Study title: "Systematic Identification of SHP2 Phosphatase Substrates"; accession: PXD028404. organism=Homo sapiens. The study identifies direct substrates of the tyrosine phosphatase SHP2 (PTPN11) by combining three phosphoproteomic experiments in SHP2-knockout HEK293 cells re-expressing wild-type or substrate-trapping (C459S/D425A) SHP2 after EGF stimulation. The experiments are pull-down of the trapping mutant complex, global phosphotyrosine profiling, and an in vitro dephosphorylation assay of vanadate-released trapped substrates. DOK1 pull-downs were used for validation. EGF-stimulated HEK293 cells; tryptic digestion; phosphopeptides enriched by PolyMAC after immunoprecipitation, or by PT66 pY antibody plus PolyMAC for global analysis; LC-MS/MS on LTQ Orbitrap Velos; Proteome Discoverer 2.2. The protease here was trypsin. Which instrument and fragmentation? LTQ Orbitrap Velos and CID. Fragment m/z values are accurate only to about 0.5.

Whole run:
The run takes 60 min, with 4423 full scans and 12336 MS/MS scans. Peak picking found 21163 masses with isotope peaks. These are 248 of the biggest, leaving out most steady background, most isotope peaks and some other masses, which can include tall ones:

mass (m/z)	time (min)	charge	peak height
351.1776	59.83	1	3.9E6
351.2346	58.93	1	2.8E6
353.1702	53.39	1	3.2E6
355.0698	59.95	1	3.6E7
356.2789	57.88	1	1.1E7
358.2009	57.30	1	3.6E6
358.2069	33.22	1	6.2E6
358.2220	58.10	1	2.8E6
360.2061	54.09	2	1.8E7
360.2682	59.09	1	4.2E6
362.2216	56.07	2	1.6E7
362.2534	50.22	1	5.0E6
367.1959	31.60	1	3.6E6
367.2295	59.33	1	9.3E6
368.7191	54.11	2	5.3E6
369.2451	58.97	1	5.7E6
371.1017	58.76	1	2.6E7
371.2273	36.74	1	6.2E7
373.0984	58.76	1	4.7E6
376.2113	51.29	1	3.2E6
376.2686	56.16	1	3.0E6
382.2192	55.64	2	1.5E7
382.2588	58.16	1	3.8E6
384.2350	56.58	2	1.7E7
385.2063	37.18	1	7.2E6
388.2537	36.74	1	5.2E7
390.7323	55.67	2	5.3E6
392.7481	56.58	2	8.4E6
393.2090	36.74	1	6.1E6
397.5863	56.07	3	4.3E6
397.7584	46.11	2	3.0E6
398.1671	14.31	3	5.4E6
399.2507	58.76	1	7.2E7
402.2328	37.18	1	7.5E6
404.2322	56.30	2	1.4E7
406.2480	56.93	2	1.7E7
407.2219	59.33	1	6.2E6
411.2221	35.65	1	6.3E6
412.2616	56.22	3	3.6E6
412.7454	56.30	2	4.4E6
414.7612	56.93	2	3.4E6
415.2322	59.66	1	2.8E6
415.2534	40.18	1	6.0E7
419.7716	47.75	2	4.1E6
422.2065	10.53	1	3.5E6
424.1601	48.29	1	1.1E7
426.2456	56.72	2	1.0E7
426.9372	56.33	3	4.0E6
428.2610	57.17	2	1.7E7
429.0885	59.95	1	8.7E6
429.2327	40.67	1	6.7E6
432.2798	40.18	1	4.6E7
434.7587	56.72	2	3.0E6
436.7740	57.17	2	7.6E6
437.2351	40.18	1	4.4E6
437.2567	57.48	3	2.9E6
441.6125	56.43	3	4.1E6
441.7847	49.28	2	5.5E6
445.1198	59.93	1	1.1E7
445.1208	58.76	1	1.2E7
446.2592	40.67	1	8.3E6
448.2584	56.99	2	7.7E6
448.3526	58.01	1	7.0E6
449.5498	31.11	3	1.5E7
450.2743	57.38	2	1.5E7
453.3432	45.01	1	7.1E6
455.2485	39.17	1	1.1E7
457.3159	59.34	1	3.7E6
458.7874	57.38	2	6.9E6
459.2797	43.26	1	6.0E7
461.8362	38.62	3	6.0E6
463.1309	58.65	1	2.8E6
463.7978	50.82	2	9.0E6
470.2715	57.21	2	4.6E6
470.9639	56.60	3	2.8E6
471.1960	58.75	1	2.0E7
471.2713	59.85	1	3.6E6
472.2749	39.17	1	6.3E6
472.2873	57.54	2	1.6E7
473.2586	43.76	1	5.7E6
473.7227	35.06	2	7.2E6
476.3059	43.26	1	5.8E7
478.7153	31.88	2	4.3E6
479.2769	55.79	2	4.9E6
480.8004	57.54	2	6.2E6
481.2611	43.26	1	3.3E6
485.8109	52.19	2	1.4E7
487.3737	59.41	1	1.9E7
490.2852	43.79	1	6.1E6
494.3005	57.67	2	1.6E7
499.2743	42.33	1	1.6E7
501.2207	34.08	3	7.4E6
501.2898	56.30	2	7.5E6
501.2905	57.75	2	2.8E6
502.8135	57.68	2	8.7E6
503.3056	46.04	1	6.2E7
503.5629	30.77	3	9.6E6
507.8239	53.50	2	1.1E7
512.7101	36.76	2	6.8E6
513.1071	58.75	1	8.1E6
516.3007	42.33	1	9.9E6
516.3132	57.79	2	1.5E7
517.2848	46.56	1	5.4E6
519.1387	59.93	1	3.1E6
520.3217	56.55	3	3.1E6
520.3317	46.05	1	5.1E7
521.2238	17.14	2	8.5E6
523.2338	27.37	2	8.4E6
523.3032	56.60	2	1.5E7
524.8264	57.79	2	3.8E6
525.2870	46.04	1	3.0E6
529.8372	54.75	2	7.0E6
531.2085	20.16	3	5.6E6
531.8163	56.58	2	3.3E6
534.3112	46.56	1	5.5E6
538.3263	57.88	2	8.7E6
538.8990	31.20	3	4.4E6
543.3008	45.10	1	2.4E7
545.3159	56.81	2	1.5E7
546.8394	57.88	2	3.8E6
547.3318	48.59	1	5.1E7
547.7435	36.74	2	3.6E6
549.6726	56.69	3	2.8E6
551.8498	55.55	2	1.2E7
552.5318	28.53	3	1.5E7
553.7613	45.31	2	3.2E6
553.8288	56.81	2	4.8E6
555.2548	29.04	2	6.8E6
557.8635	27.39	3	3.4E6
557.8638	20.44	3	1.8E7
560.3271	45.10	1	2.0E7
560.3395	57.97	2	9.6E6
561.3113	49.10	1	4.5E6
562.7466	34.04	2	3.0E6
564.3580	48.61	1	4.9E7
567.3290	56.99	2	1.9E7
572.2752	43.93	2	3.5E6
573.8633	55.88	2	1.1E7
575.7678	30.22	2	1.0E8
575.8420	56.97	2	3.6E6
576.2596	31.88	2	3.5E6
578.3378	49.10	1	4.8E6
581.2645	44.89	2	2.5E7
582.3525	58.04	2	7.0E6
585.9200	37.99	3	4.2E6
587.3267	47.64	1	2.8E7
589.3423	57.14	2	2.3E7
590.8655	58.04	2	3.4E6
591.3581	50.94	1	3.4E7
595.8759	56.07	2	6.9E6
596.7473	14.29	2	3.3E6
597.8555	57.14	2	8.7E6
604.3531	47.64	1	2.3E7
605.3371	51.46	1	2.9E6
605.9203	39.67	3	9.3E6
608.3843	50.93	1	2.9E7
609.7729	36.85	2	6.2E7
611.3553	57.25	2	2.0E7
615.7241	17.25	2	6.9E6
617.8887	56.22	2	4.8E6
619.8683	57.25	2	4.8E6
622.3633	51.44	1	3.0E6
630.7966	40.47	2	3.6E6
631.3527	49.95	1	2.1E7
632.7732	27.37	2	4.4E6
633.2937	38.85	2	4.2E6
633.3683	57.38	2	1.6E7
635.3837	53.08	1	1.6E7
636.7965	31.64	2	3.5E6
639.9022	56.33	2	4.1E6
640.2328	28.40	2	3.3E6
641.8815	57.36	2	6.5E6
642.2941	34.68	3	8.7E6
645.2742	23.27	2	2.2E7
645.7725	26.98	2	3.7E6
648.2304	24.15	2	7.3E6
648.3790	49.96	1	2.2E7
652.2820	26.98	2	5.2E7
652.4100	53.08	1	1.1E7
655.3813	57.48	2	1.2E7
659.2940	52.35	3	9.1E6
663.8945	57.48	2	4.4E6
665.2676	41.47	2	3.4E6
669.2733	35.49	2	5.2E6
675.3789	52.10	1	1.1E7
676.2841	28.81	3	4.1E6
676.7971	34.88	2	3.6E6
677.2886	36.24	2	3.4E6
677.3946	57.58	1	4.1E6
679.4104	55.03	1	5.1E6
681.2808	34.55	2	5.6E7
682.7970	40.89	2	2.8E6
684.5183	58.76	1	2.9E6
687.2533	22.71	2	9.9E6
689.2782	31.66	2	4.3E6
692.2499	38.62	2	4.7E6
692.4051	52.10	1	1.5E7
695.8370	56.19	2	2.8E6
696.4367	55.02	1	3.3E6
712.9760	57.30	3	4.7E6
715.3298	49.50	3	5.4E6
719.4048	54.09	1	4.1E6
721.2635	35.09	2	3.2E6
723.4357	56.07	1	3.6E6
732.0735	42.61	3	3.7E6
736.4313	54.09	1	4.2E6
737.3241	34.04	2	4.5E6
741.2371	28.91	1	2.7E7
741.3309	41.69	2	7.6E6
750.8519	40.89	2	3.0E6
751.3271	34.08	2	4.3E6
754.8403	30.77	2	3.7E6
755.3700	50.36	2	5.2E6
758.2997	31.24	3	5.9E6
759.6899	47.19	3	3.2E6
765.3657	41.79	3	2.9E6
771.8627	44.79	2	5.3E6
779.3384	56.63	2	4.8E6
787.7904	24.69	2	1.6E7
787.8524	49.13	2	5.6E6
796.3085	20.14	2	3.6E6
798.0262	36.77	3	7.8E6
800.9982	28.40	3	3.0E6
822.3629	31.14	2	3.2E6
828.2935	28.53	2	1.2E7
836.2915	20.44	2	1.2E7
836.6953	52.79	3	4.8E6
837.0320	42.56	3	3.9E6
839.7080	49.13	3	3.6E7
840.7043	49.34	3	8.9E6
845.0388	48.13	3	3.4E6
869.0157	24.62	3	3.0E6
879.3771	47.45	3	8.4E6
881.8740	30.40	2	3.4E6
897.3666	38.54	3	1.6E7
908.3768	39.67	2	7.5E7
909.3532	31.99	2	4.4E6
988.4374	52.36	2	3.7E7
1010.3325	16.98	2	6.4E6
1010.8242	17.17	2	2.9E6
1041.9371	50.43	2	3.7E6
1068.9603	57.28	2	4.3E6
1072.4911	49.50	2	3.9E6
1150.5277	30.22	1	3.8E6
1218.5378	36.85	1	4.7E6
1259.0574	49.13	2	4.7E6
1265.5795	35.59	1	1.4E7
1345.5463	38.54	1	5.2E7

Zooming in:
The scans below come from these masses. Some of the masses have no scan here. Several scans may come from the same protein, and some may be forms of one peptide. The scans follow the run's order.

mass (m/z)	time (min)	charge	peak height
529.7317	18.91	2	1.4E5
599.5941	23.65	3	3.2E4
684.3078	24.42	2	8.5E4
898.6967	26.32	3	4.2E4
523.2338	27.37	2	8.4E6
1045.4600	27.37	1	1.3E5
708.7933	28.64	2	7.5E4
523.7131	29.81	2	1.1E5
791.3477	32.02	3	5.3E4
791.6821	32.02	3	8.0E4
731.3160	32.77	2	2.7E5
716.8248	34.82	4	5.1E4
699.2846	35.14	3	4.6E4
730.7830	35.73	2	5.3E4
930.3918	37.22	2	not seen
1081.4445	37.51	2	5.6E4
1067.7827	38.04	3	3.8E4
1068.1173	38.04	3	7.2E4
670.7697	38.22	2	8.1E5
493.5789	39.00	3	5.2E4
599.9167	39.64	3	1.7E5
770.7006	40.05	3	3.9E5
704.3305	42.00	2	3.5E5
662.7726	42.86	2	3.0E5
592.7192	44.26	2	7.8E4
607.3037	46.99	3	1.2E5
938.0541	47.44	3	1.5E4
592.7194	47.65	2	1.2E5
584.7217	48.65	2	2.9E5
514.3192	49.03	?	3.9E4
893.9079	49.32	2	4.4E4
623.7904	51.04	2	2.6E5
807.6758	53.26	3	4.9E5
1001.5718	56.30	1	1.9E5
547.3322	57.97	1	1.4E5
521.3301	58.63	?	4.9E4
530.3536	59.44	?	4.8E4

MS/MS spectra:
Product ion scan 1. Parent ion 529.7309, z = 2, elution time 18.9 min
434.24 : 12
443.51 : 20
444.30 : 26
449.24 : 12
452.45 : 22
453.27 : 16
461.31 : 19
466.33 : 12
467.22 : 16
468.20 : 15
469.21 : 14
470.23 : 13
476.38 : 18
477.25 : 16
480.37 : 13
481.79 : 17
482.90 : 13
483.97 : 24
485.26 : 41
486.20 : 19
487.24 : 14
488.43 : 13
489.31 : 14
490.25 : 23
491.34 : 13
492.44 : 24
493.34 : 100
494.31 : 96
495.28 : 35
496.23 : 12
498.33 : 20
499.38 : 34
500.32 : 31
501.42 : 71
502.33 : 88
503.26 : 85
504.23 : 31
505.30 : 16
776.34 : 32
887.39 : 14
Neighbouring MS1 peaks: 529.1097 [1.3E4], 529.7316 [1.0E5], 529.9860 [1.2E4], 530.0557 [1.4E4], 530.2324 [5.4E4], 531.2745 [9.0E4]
Explained peaks: 476.38 y4 | 501.42 y8^2 | 776.34 y6 | 887.39 y7-17
Candidate: GPQY(ph)GTVEK
Estimated probability: 0.55
Other candidates: GPQYGT(ph)VEK (confidence 0.40)
Source protein: Protein kinase C and casein kinase substrate in neurons protein 2 (PACSIN2, Q9UNF0)

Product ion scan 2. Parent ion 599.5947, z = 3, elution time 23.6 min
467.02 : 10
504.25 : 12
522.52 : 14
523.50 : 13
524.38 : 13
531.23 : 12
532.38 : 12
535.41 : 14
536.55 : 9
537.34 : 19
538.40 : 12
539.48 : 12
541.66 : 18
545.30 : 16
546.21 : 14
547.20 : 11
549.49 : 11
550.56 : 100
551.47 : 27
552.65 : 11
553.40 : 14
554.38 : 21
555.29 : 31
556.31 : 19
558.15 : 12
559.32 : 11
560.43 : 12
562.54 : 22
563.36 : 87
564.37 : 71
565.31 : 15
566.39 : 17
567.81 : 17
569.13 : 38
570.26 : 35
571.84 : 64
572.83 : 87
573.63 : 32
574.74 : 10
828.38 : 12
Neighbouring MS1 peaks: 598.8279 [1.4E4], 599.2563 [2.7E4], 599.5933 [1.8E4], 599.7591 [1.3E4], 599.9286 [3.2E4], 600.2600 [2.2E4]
Explained peaks: none
Candidate: LKEEEM(ox)ADTS(ph)YGTVK
Estimated probability: 0.25
Other candidates: LKEEEM(ox)ADTSY(ph)GTVK (confidence 0.15); LKEEEM(ox)ADT(ph)SYGTVK (confidence 0.05); something unlisted (confidence 0.55)
Source protein: Sodium/bile acid cotransporter 4 (SLC10A4, Q96EP9), if the peptide is right

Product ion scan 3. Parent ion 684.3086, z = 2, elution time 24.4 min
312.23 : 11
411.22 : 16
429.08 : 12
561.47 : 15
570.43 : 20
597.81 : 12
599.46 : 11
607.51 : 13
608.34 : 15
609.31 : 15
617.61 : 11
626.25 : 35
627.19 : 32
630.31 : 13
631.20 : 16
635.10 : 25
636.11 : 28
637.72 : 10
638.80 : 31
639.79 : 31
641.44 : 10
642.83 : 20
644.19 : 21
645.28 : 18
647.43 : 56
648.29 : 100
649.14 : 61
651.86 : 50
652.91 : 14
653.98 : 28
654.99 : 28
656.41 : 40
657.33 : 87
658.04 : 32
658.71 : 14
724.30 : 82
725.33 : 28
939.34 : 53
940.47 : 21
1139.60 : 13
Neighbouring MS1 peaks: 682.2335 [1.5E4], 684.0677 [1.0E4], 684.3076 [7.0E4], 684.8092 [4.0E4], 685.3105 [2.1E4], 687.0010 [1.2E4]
Explained peaks: 312.23 b3-18 | 411.22 b4-18 or y3 | 429.08 b4 | 570.43 y10^2 | 626.25 y6-98 or b6-18 | 644.19 b6 | 724.30 y6 | 725.33 y6 iso1 | 939.34 y8 | 1139.60 y10
Candidate: VETVSQPSES(ph)PK
Estimated probability: 0.75
Other candidates: VETVSQPS(ph)ESPK (confidence 0.20)
Source protein: Protein SCAF11 (SCAF11, Q99590)

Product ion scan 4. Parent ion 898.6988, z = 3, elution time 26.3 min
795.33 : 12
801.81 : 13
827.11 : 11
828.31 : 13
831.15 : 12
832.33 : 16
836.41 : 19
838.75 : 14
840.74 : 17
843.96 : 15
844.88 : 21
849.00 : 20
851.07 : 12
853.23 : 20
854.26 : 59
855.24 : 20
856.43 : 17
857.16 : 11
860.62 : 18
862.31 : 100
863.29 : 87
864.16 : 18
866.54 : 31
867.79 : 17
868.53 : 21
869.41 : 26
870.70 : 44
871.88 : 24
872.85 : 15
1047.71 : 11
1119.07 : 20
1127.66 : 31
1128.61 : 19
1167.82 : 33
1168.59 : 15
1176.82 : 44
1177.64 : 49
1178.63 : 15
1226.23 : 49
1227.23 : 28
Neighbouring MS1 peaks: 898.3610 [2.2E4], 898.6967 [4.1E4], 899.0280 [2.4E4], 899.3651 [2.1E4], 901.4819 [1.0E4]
Explained peaks: none
Candidate: unknown

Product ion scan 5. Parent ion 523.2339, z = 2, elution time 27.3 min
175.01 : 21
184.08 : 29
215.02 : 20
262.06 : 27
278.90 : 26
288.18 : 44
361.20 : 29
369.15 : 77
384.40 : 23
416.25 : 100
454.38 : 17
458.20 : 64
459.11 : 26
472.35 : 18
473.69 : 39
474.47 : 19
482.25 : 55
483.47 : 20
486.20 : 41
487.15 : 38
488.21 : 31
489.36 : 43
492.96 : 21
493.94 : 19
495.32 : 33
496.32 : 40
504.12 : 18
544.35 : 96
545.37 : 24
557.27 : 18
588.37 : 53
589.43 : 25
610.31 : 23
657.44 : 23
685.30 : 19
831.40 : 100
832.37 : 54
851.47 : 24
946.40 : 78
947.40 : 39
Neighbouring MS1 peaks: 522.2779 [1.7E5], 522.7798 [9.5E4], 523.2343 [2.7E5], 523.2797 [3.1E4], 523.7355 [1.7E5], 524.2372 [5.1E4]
Explained peaks: 215.02 b2 | 262.06 y2 | 361.20 y3 | 416.25 y6^2 | 458.20 b3 | 459.11 b3 iso1 | 472.35 y4-17 | 473.69 y7^2 | 489.36 y4 | 557.27 b4 | 588.37 y5 | 589.43 y5 iso1 | 685.30 b5 | 831.40 y6 | 832.37 y6 iso1 | 946.40 y7 | 947.40 y7 iso1
Candidate: VDY(ph)VQVDK
Estimated probability: 0.99
Other candidates: none
Source protein: GRB2-associated-binding protein 2 (GAB2, Q9UQC2)

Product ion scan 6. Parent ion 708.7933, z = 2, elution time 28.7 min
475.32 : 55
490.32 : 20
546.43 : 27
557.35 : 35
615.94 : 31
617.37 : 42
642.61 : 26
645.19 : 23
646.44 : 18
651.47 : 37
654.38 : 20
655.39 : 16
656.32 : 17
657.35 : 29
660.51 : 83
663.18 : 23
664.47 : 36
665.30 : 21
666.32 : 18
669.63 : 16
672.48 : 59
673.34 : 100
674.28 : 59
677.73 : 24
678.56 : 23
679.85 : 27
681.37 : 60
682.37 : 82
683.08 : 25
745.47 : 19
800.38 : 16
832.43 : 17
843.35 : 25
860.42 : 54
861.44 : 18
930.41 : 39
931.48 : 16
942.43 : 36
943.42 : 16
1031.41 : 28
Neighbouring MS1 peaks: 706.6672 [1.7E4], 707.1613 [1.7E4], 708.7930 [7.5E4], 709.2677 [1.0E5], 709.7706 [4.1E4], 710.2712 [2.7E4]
Explained peaks: 475.32 y4 | 546.43 y5 | 557.35 b5 | 615.94 y10^2 | 617.37 y6 | 651.47 y11^2 | 800.38 b6 | 860.42 y7 | 861.44 y7 iso1 | 942.43 b8 | 943.42 b8 iso1
Candidate: DAQELY(ph)AAGENR
Estimated probability: 0.99
Other candidates: none
Source protein: Annexin A11 (ANXA11, P50995)

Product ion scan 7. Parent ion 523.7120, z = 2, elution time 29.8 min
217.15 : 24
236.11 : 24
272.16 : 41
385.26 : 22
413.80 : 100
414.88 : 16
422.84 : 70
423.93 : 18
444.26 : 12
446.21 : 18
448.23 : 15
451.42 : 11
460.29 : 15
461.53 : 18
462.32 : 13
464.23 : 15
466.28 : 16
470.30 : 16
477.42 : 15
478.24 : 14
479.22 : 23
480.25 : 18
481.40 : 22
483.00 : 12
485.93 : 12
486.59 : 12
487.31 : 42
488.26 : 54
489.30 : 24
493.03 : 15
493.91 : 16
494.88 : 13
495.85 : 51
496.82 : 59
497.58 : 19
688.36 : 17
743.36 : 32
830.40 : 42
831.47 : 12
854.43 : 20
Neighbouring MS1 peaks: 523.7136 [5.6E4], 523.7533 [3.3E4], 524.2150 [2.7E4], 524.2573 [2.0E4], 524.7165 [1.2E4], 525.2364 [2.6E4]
Explained peaks: 272.16 y2 | 385.26 y3 | 422.84 y6^2 | 466.28 y7^2 | 743.36 y5 | 854.43 b7-18
Candidate: DSTY(ph)DLPR
Estimated probability: 0.90
Other candidates: DST(ph)YDLPR (confidence 0.05)
Source protein: GRB2-associated-binding protein 2 (GAB2, Q9UQC2)

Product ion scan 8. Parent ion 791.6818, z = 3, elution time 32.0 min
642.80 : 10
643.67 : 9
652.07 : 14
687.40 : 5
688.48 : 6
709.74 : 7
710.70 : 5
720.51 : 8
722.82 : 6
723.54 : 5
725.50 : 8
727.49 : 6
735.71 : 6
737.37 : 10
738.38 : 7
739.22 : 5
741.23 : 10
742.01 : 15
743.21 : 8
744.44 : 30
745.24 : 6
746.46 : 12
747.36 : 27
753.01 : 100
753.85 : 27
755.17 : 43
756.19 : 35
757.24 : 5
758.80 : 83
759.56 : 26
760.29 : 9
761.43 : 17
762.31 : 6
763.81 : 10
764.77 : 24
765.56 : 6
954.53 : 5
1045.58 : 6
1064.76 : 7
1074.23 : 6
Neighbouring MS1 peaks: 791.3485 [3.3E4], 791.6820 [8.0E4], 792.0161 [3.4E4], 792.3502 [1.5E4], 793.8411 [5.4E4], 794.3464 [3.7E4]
Explained peaks: 642.80 y10-18^2 | 652.07 y10^2 | 753.01 y12^2 | 758.80 prec-98^3 | 1045.58 y8
Candidate: KPS(ph)TSSVTSDEKVDY(ph)VQVDK at M+1
Estimated probability: 0.10
Other candidates: KPSTSSVTS(ph)DEKVDY(ph)VQVDK at M+1 (confidence 0.05); KPSTS(ph)SVTSDEKVDY(ph)VQVDK at M+1 (confidence 0.05); KPSTSS(ph)VTSDEKVDY(ph)VQVDK at M+1 (confidence 0.05); something unlisted (confidence 0.75)
Source protein: GRB2-associated-binding protein 2 (GAB2, Q9UQC2), if the peptide is right

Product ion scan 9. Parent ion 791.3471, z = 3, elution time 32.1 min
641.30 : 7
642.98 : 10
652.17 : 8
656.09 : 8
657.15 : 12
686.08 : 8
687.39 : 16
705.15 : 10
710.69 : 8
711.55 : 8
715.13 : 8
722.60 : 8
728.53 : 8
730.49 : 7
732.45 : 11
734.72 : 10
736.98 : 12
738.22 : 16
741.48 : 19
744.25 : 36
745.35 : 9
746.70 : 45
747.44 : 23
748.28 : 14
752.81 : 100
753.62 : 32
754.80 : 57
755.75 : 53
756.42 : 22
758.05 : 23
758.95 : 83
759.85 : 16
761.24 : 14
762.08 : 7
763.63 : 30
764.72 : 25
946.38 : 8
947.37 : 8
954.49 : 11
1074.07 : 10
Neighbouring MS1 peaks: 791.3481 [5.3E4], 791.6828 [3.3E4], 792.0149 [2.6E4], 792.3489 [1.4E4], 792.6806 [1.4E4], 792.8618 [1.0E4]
Explained peaks: 652.17 y10^2 | 722.60 b14-98^2 | 752.81 y12^2 | 758.95 prec-98^3 | 946.38 y7 | 1074.07 y18^2
Candidate: KPS(ph)TSSVTSDEKVDY(ph)VQVDK
Estimated probability: 0.15
Other candidates: KPSTS(ph)SVTSDEKVDY(ph)VQVDK (confidence 0.15); KPSTSSVTS(ph)DEKVDY(ph)VQVDK (confidence 0.10); KPSTSS(ph)VTSDEKVDY(ph)VQVDK (confidence 0.10); something unlisted (confidence 0.50)
Source protein: GRB2-associated-binding protein 2 (GAB2, Q9UQC2), if the peptide is right

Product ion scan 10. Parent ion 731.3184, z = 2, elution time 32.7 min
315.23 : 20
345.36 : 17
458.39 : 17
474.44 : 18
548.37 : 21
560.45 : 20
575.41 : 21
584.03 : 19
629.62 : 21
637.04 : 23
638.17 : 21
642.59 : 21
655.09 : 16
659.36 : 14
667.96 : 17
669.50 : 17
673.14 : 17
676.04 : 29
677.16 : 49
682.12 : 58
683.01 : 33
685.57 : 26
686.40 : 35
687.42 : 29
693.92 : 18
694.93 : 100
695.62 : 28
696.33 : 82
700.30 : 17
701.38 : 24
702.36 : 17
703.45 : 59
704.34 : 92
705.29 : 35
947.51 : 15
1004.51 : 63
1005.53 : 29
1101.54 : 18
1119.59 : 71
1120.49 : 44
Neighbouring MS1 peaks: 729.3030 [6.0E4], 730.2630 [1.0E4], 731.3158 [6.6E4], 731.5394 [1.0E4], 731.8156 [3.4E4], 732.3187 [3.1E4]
Explained peaks: 315.23 a4 | 345.36 y3 | 458.39 b5 | 474.44 y4 | 560.45 y9^2 | 575.41 y5 | 682.12 y12^2 | 704.34 y6 | 705.29 y6 iso1 | 947.51 y7 | 1004.51 y8 | 1005.53 y8 iso1 | 1101.54 y9-18 | 1119.59 y9 | 1120.49 y9 iso1
Candidate: VSGVDGY(ph)ETEGIR
Estimated probability: 0.99
Other candidates: none
Source protein: DNA replication licensing factor MCM6 (MCM6, Q14566)

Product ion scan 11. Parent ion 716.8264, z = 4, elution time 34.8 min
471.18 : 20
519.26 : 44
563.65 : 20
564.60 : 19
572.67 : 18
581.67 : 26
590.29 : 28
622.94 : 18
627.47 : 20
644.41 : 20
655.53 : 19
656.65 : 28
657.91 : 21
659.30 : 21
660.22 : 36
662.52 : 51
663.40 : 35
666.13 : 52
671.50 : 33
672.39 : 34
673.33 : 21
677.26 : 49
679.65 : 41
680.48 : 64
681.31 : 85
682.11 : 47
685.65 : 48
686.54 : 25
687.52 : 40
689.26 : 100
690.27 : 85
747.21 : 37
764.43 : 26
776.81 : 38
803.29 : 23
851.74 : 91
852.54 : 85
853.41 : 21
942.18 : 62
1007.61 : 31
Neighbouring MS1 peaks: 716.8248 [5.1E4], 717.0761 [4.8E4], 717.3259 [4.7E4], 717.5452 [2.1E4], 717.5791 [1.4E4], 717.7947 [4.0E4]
Explained peaks: 519.26 y4 | 590.29 y5 | 656.65 b11^2 | 659.30 y6-18 | 677.26 y6 | 747.21 b12^2 | 764.43 y7 | 803.29 b14-98^2 | 1007.61 b17^2
Candidate: LREQGTES(ph)RSST(ph)PLPTISSSAENTR
Estimated probability: 0.15
Other candidates: LREQGTESRSS(ph)T(ph)PLPTISSSAENTR (confidence 0.10); LREQGTESRS(ph)ST(ph)PLPTISSSAENTR (confidence 0.10); LREQGTES(ph)RSS(ph)TPLPTISSSAENTR (confidence 0.05); something unlisted (confidence 0.60)
Source protein: Lamina-associated polypeptide 2, isoforms beta/gamma (TMPO, P42167), if the peptide is right

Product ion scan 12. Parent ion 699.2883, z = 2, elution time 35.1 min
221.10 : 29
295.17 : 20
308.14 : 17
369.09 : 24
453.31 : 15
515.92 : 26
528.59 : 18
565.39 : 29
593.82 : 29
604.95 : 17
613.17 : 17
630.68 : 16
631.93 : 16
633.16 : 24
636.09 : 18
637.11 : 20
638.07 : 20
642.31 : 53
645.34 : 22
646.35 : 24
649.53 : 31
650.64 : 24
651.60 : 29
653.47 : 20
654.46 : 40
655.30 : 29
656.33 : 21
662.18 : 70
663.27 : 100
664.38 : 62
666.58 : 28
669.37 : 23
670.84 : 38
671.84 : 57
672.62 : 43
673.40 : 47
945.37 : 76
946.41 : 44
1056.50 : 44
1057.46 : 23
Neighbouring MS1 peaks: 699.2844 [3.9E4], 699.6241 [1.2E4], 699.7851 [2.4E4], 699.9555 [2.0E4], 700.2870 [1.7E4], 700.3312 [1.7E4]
Explained peaks: none
Candidate: none found

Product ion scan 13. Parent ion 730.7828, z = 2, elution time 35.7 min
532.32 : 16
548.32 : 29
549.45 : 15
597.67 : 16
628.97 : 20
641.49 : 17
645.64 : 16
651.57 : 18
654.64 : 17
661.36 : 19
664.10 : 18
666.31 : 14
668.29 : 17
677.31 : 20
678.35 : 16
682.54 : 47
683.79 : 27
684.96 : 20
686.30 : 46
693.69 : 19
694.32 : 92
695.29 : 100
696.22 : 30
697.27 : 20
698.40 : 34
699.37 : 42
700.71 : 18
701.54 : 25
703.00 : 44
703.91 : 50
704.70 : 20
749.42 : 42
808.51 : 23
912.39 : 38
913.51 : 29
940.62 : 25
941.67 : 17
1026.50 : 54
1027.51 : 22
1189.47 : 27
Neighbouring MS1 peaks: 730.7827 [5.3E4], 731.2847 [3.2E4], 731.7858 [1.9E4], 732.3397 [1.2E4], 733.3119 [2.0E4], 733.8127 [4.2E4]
Explained peaks: 532.32 b5-17 | 694.32 b6-18 | 749.42 y5 | 912.39 y6 | 1026.50 y7 | 1027.51 y7 iso1 | 1189.47 y8
Candidate: TGLYNYY(ph)DDEK
Estimated probability: 0.98
Other candidates: none
Source protein: Serpin H1 (SERPINH1, P50454)

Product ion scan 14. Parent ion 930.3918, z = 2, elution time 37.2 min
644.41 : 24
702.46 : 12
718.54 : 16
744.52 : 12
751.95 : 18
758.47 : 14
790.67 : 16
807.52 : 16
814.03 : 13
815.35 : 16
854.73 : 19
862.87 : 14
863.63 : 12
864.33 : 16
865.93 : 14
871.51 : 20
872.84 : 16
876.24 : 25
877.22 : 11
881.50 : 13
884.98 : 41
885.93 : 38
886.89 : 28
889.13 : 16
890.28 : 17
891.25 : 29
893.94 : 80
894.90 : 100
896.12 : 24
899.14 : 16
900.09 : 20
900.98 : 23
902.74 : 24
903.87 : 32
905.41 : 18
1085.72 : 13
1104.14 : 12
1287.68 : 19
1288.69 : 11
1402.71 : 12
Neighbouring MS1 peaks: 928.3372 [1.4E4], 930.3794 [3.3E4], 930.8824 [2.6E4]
Explained peaks: 644.41 y10^2 | 744.52 y6 | 758.47 b7 | 872.84 y14^2 | 1287.68 y10 | 1288.69 y10 iso1 | 1402.71 y11
Candidate: DNEVDGQDY(ph)HFVVSR
Estimated probability: 0.75
Other candidates: DNEVDGQDYHFVVS(ph)R (confidence 0.15)
Source protein: Disks large homolog 3 (DLG3, Q92796)

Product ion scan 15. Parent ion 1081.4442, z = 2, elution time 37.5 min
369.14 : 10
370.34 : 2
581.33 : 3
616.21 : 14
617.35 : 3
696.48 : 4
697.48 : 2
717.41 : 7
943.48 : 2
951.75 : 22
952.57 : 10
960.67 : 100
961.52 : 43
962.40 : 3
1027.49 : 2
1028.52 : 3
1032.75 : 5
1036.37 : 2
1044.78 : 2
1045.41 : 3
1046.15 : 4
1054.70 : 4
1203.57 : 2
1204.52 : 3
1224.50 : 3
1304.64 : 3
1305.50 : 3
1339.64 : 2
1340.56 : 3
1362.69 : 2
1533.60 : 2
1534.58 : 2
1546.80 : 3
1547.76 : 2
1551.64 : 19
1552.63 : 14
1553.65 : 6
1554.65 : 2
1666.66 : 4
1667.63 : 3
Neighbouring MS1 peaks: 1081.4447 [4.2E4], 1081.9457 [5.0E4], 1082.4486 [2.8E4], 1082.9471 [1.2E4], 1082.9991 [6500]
Explained peaks: 369.14 a4 | 616.21 y4 | 617.35 y4 iso1 | 717.41 y5 | 943.48 y7-17 | 951.75 y16-18^2 | 960.67 y16^2 | 1224.50 y9 | 1339.64 y10 | 1533.60 y12-18 | 1546.80 b14 | 1547.76 b14 iso1 | 1551.64 y12 | 1552.63 y12 iso1 | 1666.66 y13 | 1667.63 y13 iso1
Candidate: IEPGVDPDDTYNETPY(ph)EK
Estimated probability: 0.80
Other candidates: IEPGVDPDDTY(ph)NETPYEK (confidence 0.05); something unlisted (confidence 0.15)
Source protein: Aminopeptidase B (RNPEP, Q9H4A4)

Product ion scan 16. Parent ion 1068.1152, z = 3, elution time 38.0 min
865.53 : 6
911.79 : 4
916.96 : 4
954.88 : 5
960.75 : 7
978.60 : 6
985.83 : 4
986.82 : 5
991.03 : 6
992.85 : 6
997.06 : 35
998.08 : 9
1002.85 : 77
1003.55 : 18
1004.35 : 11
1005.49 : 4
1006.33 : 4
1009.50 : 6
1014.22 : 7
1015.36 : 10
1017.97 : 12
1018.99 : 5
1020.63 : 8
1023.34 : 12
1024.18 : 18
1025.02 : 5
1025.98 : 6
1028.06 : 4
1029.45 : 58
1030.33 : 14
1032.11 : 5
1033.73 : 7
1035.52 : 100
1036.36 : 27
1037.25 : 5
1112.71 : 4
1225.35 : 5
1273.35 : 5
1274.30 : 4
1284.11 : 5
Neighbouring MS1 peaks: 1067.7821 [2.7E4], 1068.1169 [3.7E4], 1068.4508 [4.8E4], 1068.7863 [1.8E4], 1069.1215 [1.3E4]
Explained peaks: none
Candidate: unknown

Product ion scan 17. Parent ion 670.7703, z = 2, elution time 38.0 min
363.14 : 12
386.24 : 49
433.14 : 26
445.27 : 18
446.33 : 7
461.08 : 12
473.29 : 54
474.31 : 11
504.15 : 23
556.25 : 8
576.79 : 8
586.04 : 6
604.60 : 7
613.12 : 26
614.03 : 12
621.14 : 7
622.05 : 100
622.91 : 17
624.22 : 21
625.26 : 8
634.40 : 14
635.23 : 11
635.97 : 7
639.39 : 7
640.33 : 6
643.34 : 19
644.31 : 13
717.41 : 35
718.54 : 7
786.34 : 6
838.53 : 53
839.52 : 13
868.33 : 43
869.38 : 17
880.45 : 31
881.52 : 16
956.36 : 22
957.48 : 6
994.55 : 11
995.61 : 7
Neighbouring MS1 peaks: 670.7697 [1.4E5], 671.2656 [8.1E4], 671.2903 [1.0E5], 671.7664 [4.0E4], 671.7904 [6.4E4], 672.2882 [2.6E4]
Explained peaks: 363.14 y3-98 | 445.27 a4 | 461.08 y3 | 473.29 b4 | 474.31 b4 iso1 | 622.05 prec-98^2 | 624.22 y4 | 625.26 y4 iso1 | 717.41 b6 | 718.54 b6 iso1 | 868.33 y6 | 869.38 y6 iso1 | 880.45 b7 | 881.52 b7 iso1 | 994.55 b8 | 995.61 b8 iso1
Candidate: RTTNPFYNT(ph)M(ox)
Estimated probability: 0.90
Other candidates: none
Source protein: Protein phosphatase Slingshot homolog 2 (SSH2, Q76I76)

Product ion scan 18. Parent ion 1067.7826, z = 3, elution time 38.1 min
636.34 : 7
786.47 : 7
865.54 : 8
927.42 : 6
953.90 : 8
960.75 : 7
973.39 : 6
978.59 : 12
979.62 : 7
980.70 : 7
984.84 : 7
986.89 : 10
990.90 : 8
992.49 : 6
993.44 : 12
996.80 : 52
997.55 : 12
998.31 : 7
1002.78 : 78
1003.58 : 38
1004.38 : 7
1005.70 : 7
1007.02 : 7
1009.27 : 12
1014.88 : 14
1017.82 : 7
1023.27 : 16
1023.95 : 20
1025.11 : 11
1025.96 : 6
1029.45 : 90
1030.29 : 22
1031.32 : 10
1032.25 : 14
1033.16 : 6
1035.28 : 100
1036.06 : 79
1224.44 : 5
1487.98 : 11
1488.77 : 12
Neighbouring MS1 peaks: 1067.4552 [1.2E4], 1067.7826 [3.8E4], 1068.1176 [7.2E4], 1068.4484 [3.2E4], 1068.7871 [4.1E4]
Explained peaks: none
Candidate: no peptide assigned

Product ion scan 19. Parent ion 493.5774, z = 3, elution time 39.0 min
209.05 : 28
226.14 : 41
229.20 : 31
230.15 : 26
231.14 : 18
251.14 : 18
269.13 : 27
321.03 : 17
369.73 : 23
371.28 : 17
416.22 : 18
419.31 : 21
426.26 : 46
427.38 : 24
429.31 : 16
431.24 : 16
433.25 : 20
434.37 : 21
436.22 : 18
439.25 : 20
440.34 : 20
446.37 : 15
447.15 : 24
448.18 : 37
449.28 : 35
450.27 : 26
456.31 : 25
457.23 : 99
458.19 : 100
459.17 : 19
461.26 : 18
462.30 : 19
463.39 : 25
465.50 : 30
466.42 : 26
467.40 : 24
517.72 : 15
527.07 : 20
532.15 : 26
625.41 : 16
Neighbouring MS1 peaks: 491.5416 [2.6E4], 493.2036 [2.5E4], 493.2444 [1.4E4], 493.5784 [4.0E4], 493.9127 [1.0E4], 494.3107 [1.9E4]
Explained peaks: none
Candidate: none found

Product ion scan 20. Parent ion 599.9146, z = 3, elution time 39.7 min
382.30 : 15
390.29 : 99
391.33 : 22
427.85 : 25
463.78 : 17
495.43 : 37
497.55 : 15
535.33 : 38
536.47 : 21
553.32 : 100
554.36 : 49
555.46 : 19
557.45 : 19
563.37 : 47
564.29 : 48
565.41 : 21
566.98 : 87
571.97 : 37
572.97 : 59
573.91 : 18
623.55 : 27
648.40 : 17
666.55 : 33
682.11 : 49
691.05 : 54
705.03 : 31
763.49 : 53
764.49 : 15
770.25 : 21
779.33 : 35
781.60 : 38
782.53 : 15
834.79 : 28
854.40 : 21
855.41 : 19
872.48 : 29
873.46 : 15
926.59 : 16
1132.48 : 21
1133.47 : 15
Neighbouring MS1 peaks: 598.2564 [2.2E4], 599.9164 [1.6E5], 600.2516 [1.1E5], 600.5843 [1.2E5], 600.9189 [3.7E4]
Explained peaks: 382.30 b6^2 | 427.85 y7-18^2 | 463.78 b7^2 | 535.33 b4-18 | 553.32 b4 | 554.36 b4 iso1 | 566.98 y9^2 | 623.55 y10^2 | 648.40 b5-18 | 666.55 b5 | 763.49 b6 or b13-98^2 | 834.79 y13^2 | 872.48 y7 | 873.46 y7 iso1 | 926.59 b7 | 1132.48 y9 | 1133.47 y9 iso1
Candidate: EIET(ph)IPYERSS(ph)ASR
Estimated probability: 0.20
Other candidates: EIET(ph)IPYERSSAS(ph)R (confidence 0.20); EIET(ph)IPYERS(ph)SASR (confidence 0.15); EIET(ph)IPY(ph)ERSSASR (confidence 0.05); something unlisted (confidence 0.40)
Source protein: Collagen alpha-6(VI) chain (COL6A6, A6NMZ7), if the peptide is right

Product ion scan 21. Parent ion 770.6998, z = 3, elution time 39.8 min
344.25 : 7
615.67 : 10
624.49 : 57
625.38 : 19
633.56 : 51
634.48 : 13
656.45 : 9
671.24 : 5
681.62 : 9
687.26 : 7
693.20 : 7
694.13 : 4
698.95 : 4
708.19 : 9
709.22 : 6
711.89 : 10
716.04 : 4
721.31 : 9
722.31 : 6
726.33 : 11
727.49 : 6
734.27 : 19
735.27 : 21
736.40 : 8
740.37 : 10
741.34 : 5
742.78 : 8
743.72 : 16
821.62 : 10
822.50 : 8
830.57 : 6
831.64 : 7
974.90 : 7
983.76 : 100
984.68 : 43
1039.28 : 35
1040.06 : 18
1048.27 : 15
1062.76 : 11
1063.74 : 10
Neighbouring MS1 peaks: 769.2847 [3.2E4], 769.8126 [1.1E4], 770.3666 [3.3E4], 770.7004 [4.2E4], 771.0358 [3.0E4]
Explained peaks: none
Candidate: no reliable match

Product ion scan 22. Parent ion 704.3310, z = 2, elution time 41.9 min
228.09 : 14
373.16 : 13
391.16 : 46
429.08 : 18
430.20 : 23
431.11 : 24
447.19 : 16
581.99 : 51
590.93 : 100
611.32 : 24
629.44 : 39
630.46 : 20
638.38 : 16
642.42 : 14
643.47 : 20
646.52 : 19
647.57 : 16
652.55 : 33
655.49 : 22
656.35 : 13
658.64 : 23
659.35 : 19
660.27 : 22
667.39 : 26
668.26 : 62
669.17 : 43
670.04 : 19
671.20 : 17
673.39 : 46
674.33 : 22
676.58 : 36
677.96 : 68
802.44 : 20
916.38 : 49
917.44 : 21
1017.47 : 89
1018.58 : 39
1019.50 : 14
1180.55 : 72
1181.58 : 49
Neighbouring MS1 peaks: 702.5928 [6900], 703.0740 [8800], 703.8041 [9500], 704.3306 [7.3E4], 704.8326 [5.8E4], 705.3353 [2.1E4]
Explained peaks: 228.09 b2 | 373.16 b3-18 | 391.16 b3 | 430.20 y4 | 590.93 y9^2 | 638.38 y10-18^2 | 673.39 y5 | 674.33 y5 iso1 | 802.44 y6 | 916.38 y7 | 917.44 y7 iso1 | 1017.47 y8 | 1018.58 y8 iso1 | 1180.55 y9 | 1181.58 y9 iso1
Candidate: NLYTNEY(ph)VAIK
Estimated probability: 0.99
Other candidates: none
Source protein: Casein kinase I isoform gamma-1 (CSNK1G1, Q9HCP0) (or a close relative)

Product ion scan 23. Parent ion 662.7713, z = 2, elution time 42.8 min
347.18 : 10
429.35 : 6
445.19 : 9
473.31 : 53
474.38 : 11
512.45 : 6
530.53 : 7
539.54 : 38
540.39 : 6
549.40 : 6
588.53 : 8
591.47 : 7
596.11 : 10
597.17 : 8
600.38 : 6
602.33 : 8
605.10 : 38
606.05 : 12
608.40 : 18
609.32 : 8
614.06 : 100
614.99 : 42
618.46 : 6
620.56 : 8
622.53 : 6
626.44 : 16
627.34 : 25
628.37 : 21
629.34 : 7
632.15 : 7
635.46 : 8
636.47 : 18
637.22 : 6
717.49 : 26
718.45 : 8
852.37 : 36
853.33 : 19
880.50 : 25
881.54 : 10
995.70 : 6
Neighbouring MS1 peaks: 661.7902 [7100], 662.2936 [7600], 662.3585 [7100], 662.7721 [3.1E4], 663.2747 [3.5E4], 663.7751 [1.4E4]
Relative to scan 17, this peptide measures about 16.00 Da lighter. Shared peaks include that scan's b4, b6 and b7. Moved by the same mass: that scan's y3 to 445.19, y4 to 608.40, y6 to 852.37.
Explained peaks: 347.18 y3-98 | 445.19 y3 | 473.31 b4 | 474.38 b4 iso1 | 539.54 b9-98^2 | 608.40 y4 | 609.32 y4 iso1 | 614.06 prec-98^2 | 717.49 b6 | 718.45 b6 iso1 | 852.37 y6 | 853.33 y6 iso1 | 880.50 b7 | 881.54 b7 iso1
Candidate: RTTNPFYNT(ph)M
Estimated probability: 0.85
Other candidates: something unlisted (confidence 0.15)
Source protein: Protein phosphatase Slingshot homolog 2 (SSH2, Q76I76)

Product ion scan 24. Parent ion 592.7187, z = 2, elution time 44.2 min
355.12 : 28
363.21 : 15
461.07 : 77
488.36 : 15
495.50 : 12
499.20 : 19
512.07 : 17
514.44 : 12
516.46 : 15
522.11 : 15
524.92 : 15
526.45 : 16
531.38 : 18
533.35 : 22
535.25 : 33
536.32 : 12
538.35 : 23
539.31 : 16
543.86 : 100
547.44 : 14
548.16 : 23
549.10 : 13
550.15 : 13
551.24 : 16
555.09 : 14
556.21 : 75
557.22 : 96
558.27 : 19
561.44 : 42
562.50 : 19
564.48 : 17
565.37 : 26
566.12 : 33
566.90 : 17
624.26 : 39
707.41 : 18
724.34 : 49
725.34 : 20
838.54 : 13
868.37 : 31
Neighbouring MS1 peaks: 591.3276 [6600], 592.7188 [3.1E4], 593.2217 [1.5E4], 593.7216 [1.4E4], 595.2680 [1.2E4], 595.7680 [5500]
Against scan 17, the neutral mass is about 156.10 Da lighter. Recurring here: scan 17's y3, y4 and y6. Moved by the same mass: that scan's b6 to 561.44 (b5 here), b7 to 724.34 (b6 here), b8 to 838.54 (b7 here).
Explained peaks: 363.21 y3-98 | 461.07 y3 | 543.86 prec-98^2 | 561.44 b5 | 562.50 b5 iso1 | 624.26 y4 | 707.41 b6-17 | 724.34 b6 | 725.34 b6 iso1 | 838.54 b7 | 868.37 y6
Candidate: TTNPFYNT(ph)M(ox)
Estimated probability: 0.95
Other candidates: none
Source protein: Protein phosphatase Slingshot homolog 2 (SSH2, Q76I76)

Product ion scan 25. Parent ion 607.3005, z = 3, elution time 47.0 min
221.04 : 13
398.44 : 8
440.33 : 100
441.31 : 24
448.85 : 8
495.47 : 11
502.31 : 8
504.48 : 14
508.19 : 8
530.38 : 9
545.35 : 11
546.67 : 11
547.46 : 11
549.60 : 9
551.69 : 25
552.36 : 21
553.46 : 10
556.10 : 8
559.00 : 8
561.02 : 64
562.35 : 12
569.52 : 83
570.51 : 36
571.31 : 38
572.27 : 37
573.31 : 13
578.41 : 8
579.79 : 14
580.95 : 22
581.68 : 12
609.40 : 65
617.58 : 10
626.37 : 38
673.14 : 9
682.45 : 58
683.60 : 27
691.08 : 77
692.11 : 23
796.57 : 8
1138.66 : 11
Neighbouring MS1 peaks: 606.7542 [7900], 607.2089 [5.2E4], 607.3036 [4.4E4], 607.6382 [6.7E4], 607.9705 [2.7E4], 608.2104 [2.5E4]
Explained peaks: 221.04 y4^2 | 398.44 y7^2 | 440.33 y4 | 441.31 y4 iso1 | 448.85 y8^2 | 504.48 b8-18^2 | 552.36 y5-17 | 553.46 y5-17 iso1 | 561.02 b9-18^2 | 569.52 y5 | 570.51 y5 iso1 | 617.58 b10-18^2 | 626.37 b10^2 | 682.45 y6 | 683.60 y6 iso1 | 691.08 b11^2 | 1138.66 b9
Candidate: IHY(ph)LDTTTLIEPAPR
Estimated probability: 0.80
Other candidates: something unlisted (confidence 0.20)
Source protein: Crk-like protein (CRKL, P46109), if the peptide is right

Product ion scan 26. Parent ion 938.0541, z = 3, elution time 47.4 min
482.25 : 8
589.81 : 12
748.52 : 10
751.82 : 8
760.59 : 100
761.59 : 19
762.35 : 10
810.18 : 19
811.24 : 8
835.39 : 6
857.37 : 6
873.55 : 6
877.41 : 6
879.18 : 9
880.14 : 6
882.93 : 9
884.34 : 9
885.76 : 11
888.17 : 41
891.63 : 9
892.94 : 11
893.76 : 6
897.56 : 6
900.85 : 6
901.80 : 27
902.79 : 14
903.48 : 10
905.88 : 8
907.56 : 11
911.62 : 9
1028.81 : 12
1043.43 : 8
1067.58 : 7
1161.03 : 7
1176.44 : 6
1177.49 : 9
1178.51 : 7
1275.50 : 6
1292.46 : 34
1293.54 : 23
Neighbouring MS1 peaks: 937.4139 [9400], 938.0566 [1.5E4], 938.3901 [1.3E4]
Explained peaks: 748.52 y6 | 760.59 y14^2 | 810.18 y15^2 | 857.37 b15-18^2 | 885.76 b16-18^2 | 1176.44 b10-17 | 1177.49 y11 | 1178.51 y11 iso1 | 1275.50 b11-17 | 1292.46 b11 | 1293.54 b11 iso1
Candidate: SDSTNSEDNY(ph)VPMNPGSSTLLAM(ox)ER at M+1
Estimated probability: 0.20
Other candidates: S(ph)DSTNSEDNYVPMNPGSSTLLAM(ox)ER at M+1 (confidence 0.10); SDS(ph)TNSEDNYVPMNPGSSTLLAM(ox)ER at M+1 (confidence 0.10); SDSTNS(ph)EDNYVPMNPGSSTLLAM(ox)ER at M+1 (confidence 0.10); something unlisted (confidence 0.50)
Source protein: GRB2-associated-binding protein 2 (GAB2, Q9UQC2), if the peptide is right

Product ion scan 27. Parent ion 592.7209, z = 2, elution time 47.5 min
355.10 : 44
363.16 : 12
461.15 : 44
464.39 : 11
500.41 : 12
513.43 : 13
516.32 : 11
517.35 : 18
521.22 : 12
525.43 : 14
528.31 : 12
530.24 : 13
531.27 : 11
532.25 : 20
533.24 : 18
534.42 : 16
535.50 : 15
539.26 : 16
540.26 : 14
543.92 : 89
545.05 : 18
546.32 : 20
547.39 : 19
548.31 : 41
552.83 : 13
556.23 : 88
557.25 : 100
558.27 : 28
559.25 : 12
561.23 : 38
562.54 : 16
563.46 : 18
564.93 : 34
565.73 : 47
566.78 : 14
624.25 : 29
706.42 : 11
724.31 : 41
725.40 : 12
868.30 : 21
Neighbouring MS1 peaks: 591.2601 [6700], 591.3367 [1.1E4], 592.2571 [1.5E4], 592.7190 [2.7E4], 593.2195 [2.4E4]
Same precursor as scan 24, but 3 min later. Recurring here: scan 24's b5, b6, y3, y4 and y6.
Explained peaks: 363.16 y3-98 | 461.15 y3 | 543.92 prec-98^2 | 561.23 b5 | 624.25 y4 | 706.42 b6-18 | 724.31 b6 | 725.40 b6 iso1 | 868.30 y6
Candidate: TTNPFYNT(ph)M(ox)
Estimated probability: 0.90
Other candidates: none
Source protein: Protein phosphatase Slingshot homolog 2 (SSH2, Q76I76)

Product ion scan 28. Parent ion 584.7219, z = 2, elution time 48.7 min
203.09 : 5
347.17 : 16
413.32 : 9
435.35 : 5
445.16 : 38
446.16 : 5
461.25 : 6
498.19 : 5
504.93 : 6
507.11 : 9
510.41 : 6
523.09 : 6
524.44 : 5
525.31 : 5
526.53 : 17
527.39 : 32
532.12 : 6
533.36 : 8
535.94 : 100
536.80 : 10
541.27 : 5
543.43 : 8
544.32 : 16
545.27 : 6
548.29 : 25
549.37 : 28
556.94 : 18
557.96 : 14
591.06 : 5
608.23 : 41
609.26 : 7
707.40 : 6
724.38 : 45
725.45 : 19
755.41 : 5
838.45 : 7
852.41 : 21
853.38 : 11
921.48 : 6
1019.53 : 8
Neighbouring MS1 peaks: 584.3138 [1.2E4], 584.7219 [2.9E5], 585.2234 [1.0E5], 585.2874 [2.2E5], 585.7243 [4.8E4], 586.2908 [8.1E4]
Compared with scan 24, this peptide measures about 15.99 Da lighter. The peaks in common include that scan's b6 and b7. Moved by the same mass: that scan's y3 to 445.16, y4 to 608.23, y6 to 852.41.
Explained peaks: 203.09 b2 | 347.17 y3-98 | 445.16 y3 | 446.16 y3 iso1 | 533.36 a5 | 535.94 prec-98^2 | 543.43 b5-18 | 544.32 b5-17 | 545.27 b5-17 iso1 | 608.23 y4 | 609.26 y4 iso1 | 707.40 b6-17 | 724.38 b6 | 725.45 b6 iso1 | 755.41 y5 | 838.45 b7 | 852.41 y6 | 853.38 y6 iso1 | 921.48 b8-98 | 1019.53 b8
Candidate: TTNPFYNT(ph)M
Estimated probability: 0.99
Other candidates: none
Source protein: Protein phosphatase Slingshot homolog 2 (SSH2, Q76I76)

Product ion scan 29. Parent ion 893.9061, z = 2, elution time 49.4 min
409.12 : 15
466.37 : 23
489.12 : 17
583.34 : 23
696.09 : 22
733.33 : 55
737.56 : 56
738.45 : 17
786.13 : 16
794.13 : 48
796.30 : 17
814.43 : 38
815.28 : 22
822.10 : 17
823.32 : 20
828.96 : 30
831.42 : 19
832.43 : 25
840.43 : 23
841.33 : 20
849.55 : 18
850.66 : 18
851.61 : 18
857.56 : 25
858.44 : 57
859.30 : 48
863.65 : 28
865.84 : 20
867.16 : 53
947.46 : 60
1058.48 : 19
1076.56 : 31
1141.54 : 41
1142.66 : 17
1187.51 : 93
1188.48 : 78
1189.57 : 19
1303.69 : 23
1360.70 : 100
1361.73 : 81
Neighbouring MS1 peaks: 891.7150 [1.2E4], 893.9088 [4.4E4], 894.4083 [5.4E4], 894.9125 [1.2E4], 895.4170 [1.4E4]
Explained peaks: 466.37 b5-18 | 489.12 y3 | 583.34 b6 | 733.33 y5 | 737.56 y12^2 | 794.13 y13^2 | 832.43 y6 | 840.43 b8 | 947.46 y7 | 1058.48 y8-18 | 1076.56 y8 | 1303.69 y10 | 1360.70 y11 | 1361.73 y11 iso1
Candidate: EALLGVQEDVDEY(ph)VK
Estimated probability: 0.99
Other candidates: none
Source protein: Reticulocalbin-2 (RCN2, Q14257)

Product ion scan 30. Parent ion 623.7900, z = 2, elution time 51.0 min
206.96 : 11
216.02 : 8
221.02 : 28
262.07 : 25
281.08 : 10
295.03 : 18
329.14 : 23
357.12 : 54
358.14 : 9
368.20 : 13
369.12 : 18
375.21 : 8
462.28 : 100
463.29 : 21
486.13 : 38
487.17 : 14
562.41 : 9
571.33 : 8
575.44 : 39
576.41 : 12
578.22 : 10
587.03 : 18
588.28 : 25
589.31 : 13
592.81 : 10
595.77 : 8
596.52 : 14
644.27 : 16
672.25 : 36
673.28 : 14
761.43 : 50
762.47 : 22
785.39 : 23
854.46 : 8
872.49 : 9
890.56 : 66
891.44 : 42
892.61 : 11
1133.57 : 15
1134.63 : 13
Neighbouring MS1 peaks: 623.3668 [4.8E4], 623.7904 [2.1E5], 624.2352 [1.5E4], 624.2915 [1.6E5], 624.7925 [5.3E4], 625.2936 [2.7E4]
Explained peaks: 262.07 y2 | 329.14 a2 | 357.12 b2 | 358.14 b2 iso1 | 375.21 y3 | 462.28 y4 | 463.29 y4 iso1 | 486.13 b3 | 487.17 b3 iso1 | 575.44 y5 | 576.41 y5 iso1 | 644.27 a4 | 672.25 b4 | 673.28 b4 iso1 | 761.43 y6 | 762.47 y6 iso1 | 785.39 b5 | 854.46 b6-18 | 872.49 y7-18 or b6 | 890.56 y7 | 891.44 y7 iso1 | 1133.57 y8 | 1134.63 y8 iso1
Candidate: LY(ph)EWISIDK
Estimated probability: 0.99
Other candidates: none
Source protein: Phosphatidylinositol 3,4,5-trisphosphate 5-phosphatase 2 (INPPL1, O15357)

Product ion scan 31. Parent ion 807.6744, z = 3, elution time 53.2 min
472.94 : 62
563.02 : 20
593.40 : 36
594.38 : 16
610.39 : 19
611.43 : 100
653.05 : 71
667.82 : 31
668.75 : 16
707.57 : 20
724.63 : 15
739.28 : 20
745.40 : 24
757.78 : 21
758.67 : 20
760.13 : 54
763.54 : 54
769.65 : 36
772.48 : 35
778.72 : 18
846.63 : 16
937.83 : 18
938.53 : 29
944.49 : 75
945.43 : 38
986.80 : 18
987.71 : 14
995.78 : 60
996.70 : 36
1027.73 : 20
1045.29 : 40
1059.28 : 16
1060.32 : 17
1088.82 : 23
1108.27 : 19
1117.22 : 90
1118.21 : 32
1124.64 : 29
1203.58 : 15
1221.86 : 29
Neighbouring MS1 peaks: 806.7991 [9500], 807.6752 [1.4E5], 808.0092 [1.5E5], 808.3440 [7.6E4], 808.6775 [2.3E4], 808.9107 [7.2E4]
Explained peaks: 472.94 y8^2 | 593.40 y5 | 594.38 y5 iso1 | 610.39 y10^2 | 667.82 y11^2 | 724.63 y12^2 | 739.28 b13^2 or y19-18^3 | 745.40 y19^3 | 760.13 y13^2 or y6 | 846.63 y8-98 | 937.83 y15^2 | 944.49 y8 | 945.43 y8 iso1 | 995.78 y16^2 | 1045.29 y17^2 | 1088.82 y18^2 | 1108.27 y19-18^2 | 1117.22 y19^2
Candidate: STGSVDY(ph)LALDFQPSS(ph)PSPHR
Estimated probability: 0.60
Other candidates: STGSVDY(ph)LALDFQPS(ph)SPSPHR (confidence 0.20); STGSVDY(ph)LALDFQPSSPS(ph)PHR (confidence 0.15)
Source protein: GRB2-associated-binding protein 2 (GAB2, Q9UQC2)

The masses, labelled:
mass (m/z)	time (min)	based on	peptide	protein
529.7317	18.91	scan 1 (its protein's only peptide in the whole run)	GPQY(ph)GTVEK (site uncertain)	PACSIN2 (rests on one peptide)
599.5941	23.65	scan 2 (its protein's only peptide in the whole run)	LKEEEM(ox)ADTS(ph)YGTVK (only a guess)	SLC10A4, if the peptide is right (rests on one peptide)
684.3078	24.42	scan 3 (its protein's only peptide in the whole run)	VETVSQPSES(ph)PK (site uncertain)	SCAF11 (rests on one peptide)
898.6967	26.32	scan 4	unlabelled	-
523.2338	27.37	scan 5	VDY(ph)VQVDK	GAB2
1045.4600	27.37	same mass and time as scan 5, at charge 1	VDY(ph)VQVDK	GAB2
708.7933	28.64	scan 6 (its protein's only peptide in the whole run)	DAQELY(ph)AAGENR	ANXA11 (rests on one peptide)
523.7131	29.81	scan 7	DSTY(ph)DLPR (site uncertain)	GAB2
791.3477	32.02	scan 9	KPS(ph)TSSVTSDEKVDY(ph)VQVDK (only a guess)	GAB2, if the peptide is right
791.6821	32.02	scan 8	KPS(ph)TSSVTSDEKVDY(ph)VQVDK at M+1 (only a guess)	GAB2, if the peptide is right
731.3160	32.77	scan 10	VSGVDGY(ph)ETEGIR	MCM6
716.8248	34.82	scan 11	LREQGTES(ph)RSST(ph)PLPTISSSAENTR (only a guess)	TMPO, if the peptide is right
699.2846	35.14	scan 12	unlabelled	-
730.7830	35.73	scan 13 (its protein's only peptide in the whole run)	TGLYNYY(ph)DDEK	SERPINH1 (rests on one peptide)
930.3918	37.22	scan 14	DNEVDGQDY(ph)HFVVSR (site uncertain)	DLG3
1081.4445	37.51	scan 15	IEPGVDPDDTYNETPY(ph)EK (site uncertain)	RNPEP
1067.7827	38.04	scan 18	unlabelled	-
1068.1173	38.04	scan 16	unlabelled	-
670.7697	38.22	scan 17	RTTNPFYNT(ph)M(ox)	SSH2
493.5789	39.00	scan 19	unlabelled	-
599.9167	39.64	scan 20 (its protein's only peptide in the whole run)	EIET(ph)IPYERSS(ph)ASR (only a guess)	COL6A6, if the peptide is right (rests on one peptide)
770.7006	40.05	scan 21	unlabelled	-
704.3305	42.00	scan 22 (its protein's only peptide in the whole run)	NLYTNEY(ph)VAIK	CSNK1G1 (or a close relative) (rests on one peptide)
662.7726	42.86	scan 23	RTTNPFYNT(ph)M	SSH2
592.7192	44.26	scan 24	TTNPFYNT(ph)M(ox)	SSH2
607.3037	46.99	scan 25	IHY(ph)LDTTTLIEPAPR (uncertain)	CRKL, if the peptide is right
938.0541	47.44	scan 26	SDSTNSEDNY(ph)VPMNPGSSTLLAM(ox)ER at M+1 (only a guess)	GAB2, if the peptide is right
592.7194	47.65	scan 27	TTNPFYNT(ph)M(ox)	SSH2
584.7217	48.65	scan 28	TTNPFYNT(ph)M	SSH2
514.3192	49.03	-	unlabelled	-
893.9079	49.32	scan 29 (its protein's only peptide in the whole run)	EALLGVQEDVDEY(ph)VK	RCN2 (rests on one peptide)
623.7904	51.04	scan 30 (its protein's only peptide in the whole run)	LY(ph)EWISIDK	INPPL1 (rests on one peptide)
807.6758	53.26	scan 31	STGSVDY(ph)LALDFQPSS(ph)PSPHR (site uncertain)	GAB2
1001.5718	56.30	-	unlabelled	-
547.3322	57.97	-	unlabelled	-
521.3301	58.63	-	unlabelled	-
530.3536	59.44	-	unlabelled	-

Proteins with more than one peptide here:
- Scans 5, 7 and 31: 3 peptides of GRB2-associated-binding protein 2 (GAB2, Q9UQC2). These scans cover residues 263-270, 608-628 and 641-648 of its 676 residues. Scans 8, 9 and 26 may belong here too.
- Scans 17, 23, 24, 27 and 28: 2 peptides of Protein phosphatase Slingshot homolog 2 (SSH2, Q76I76). These scans cover residues 1414-1423 of its 1423 residues.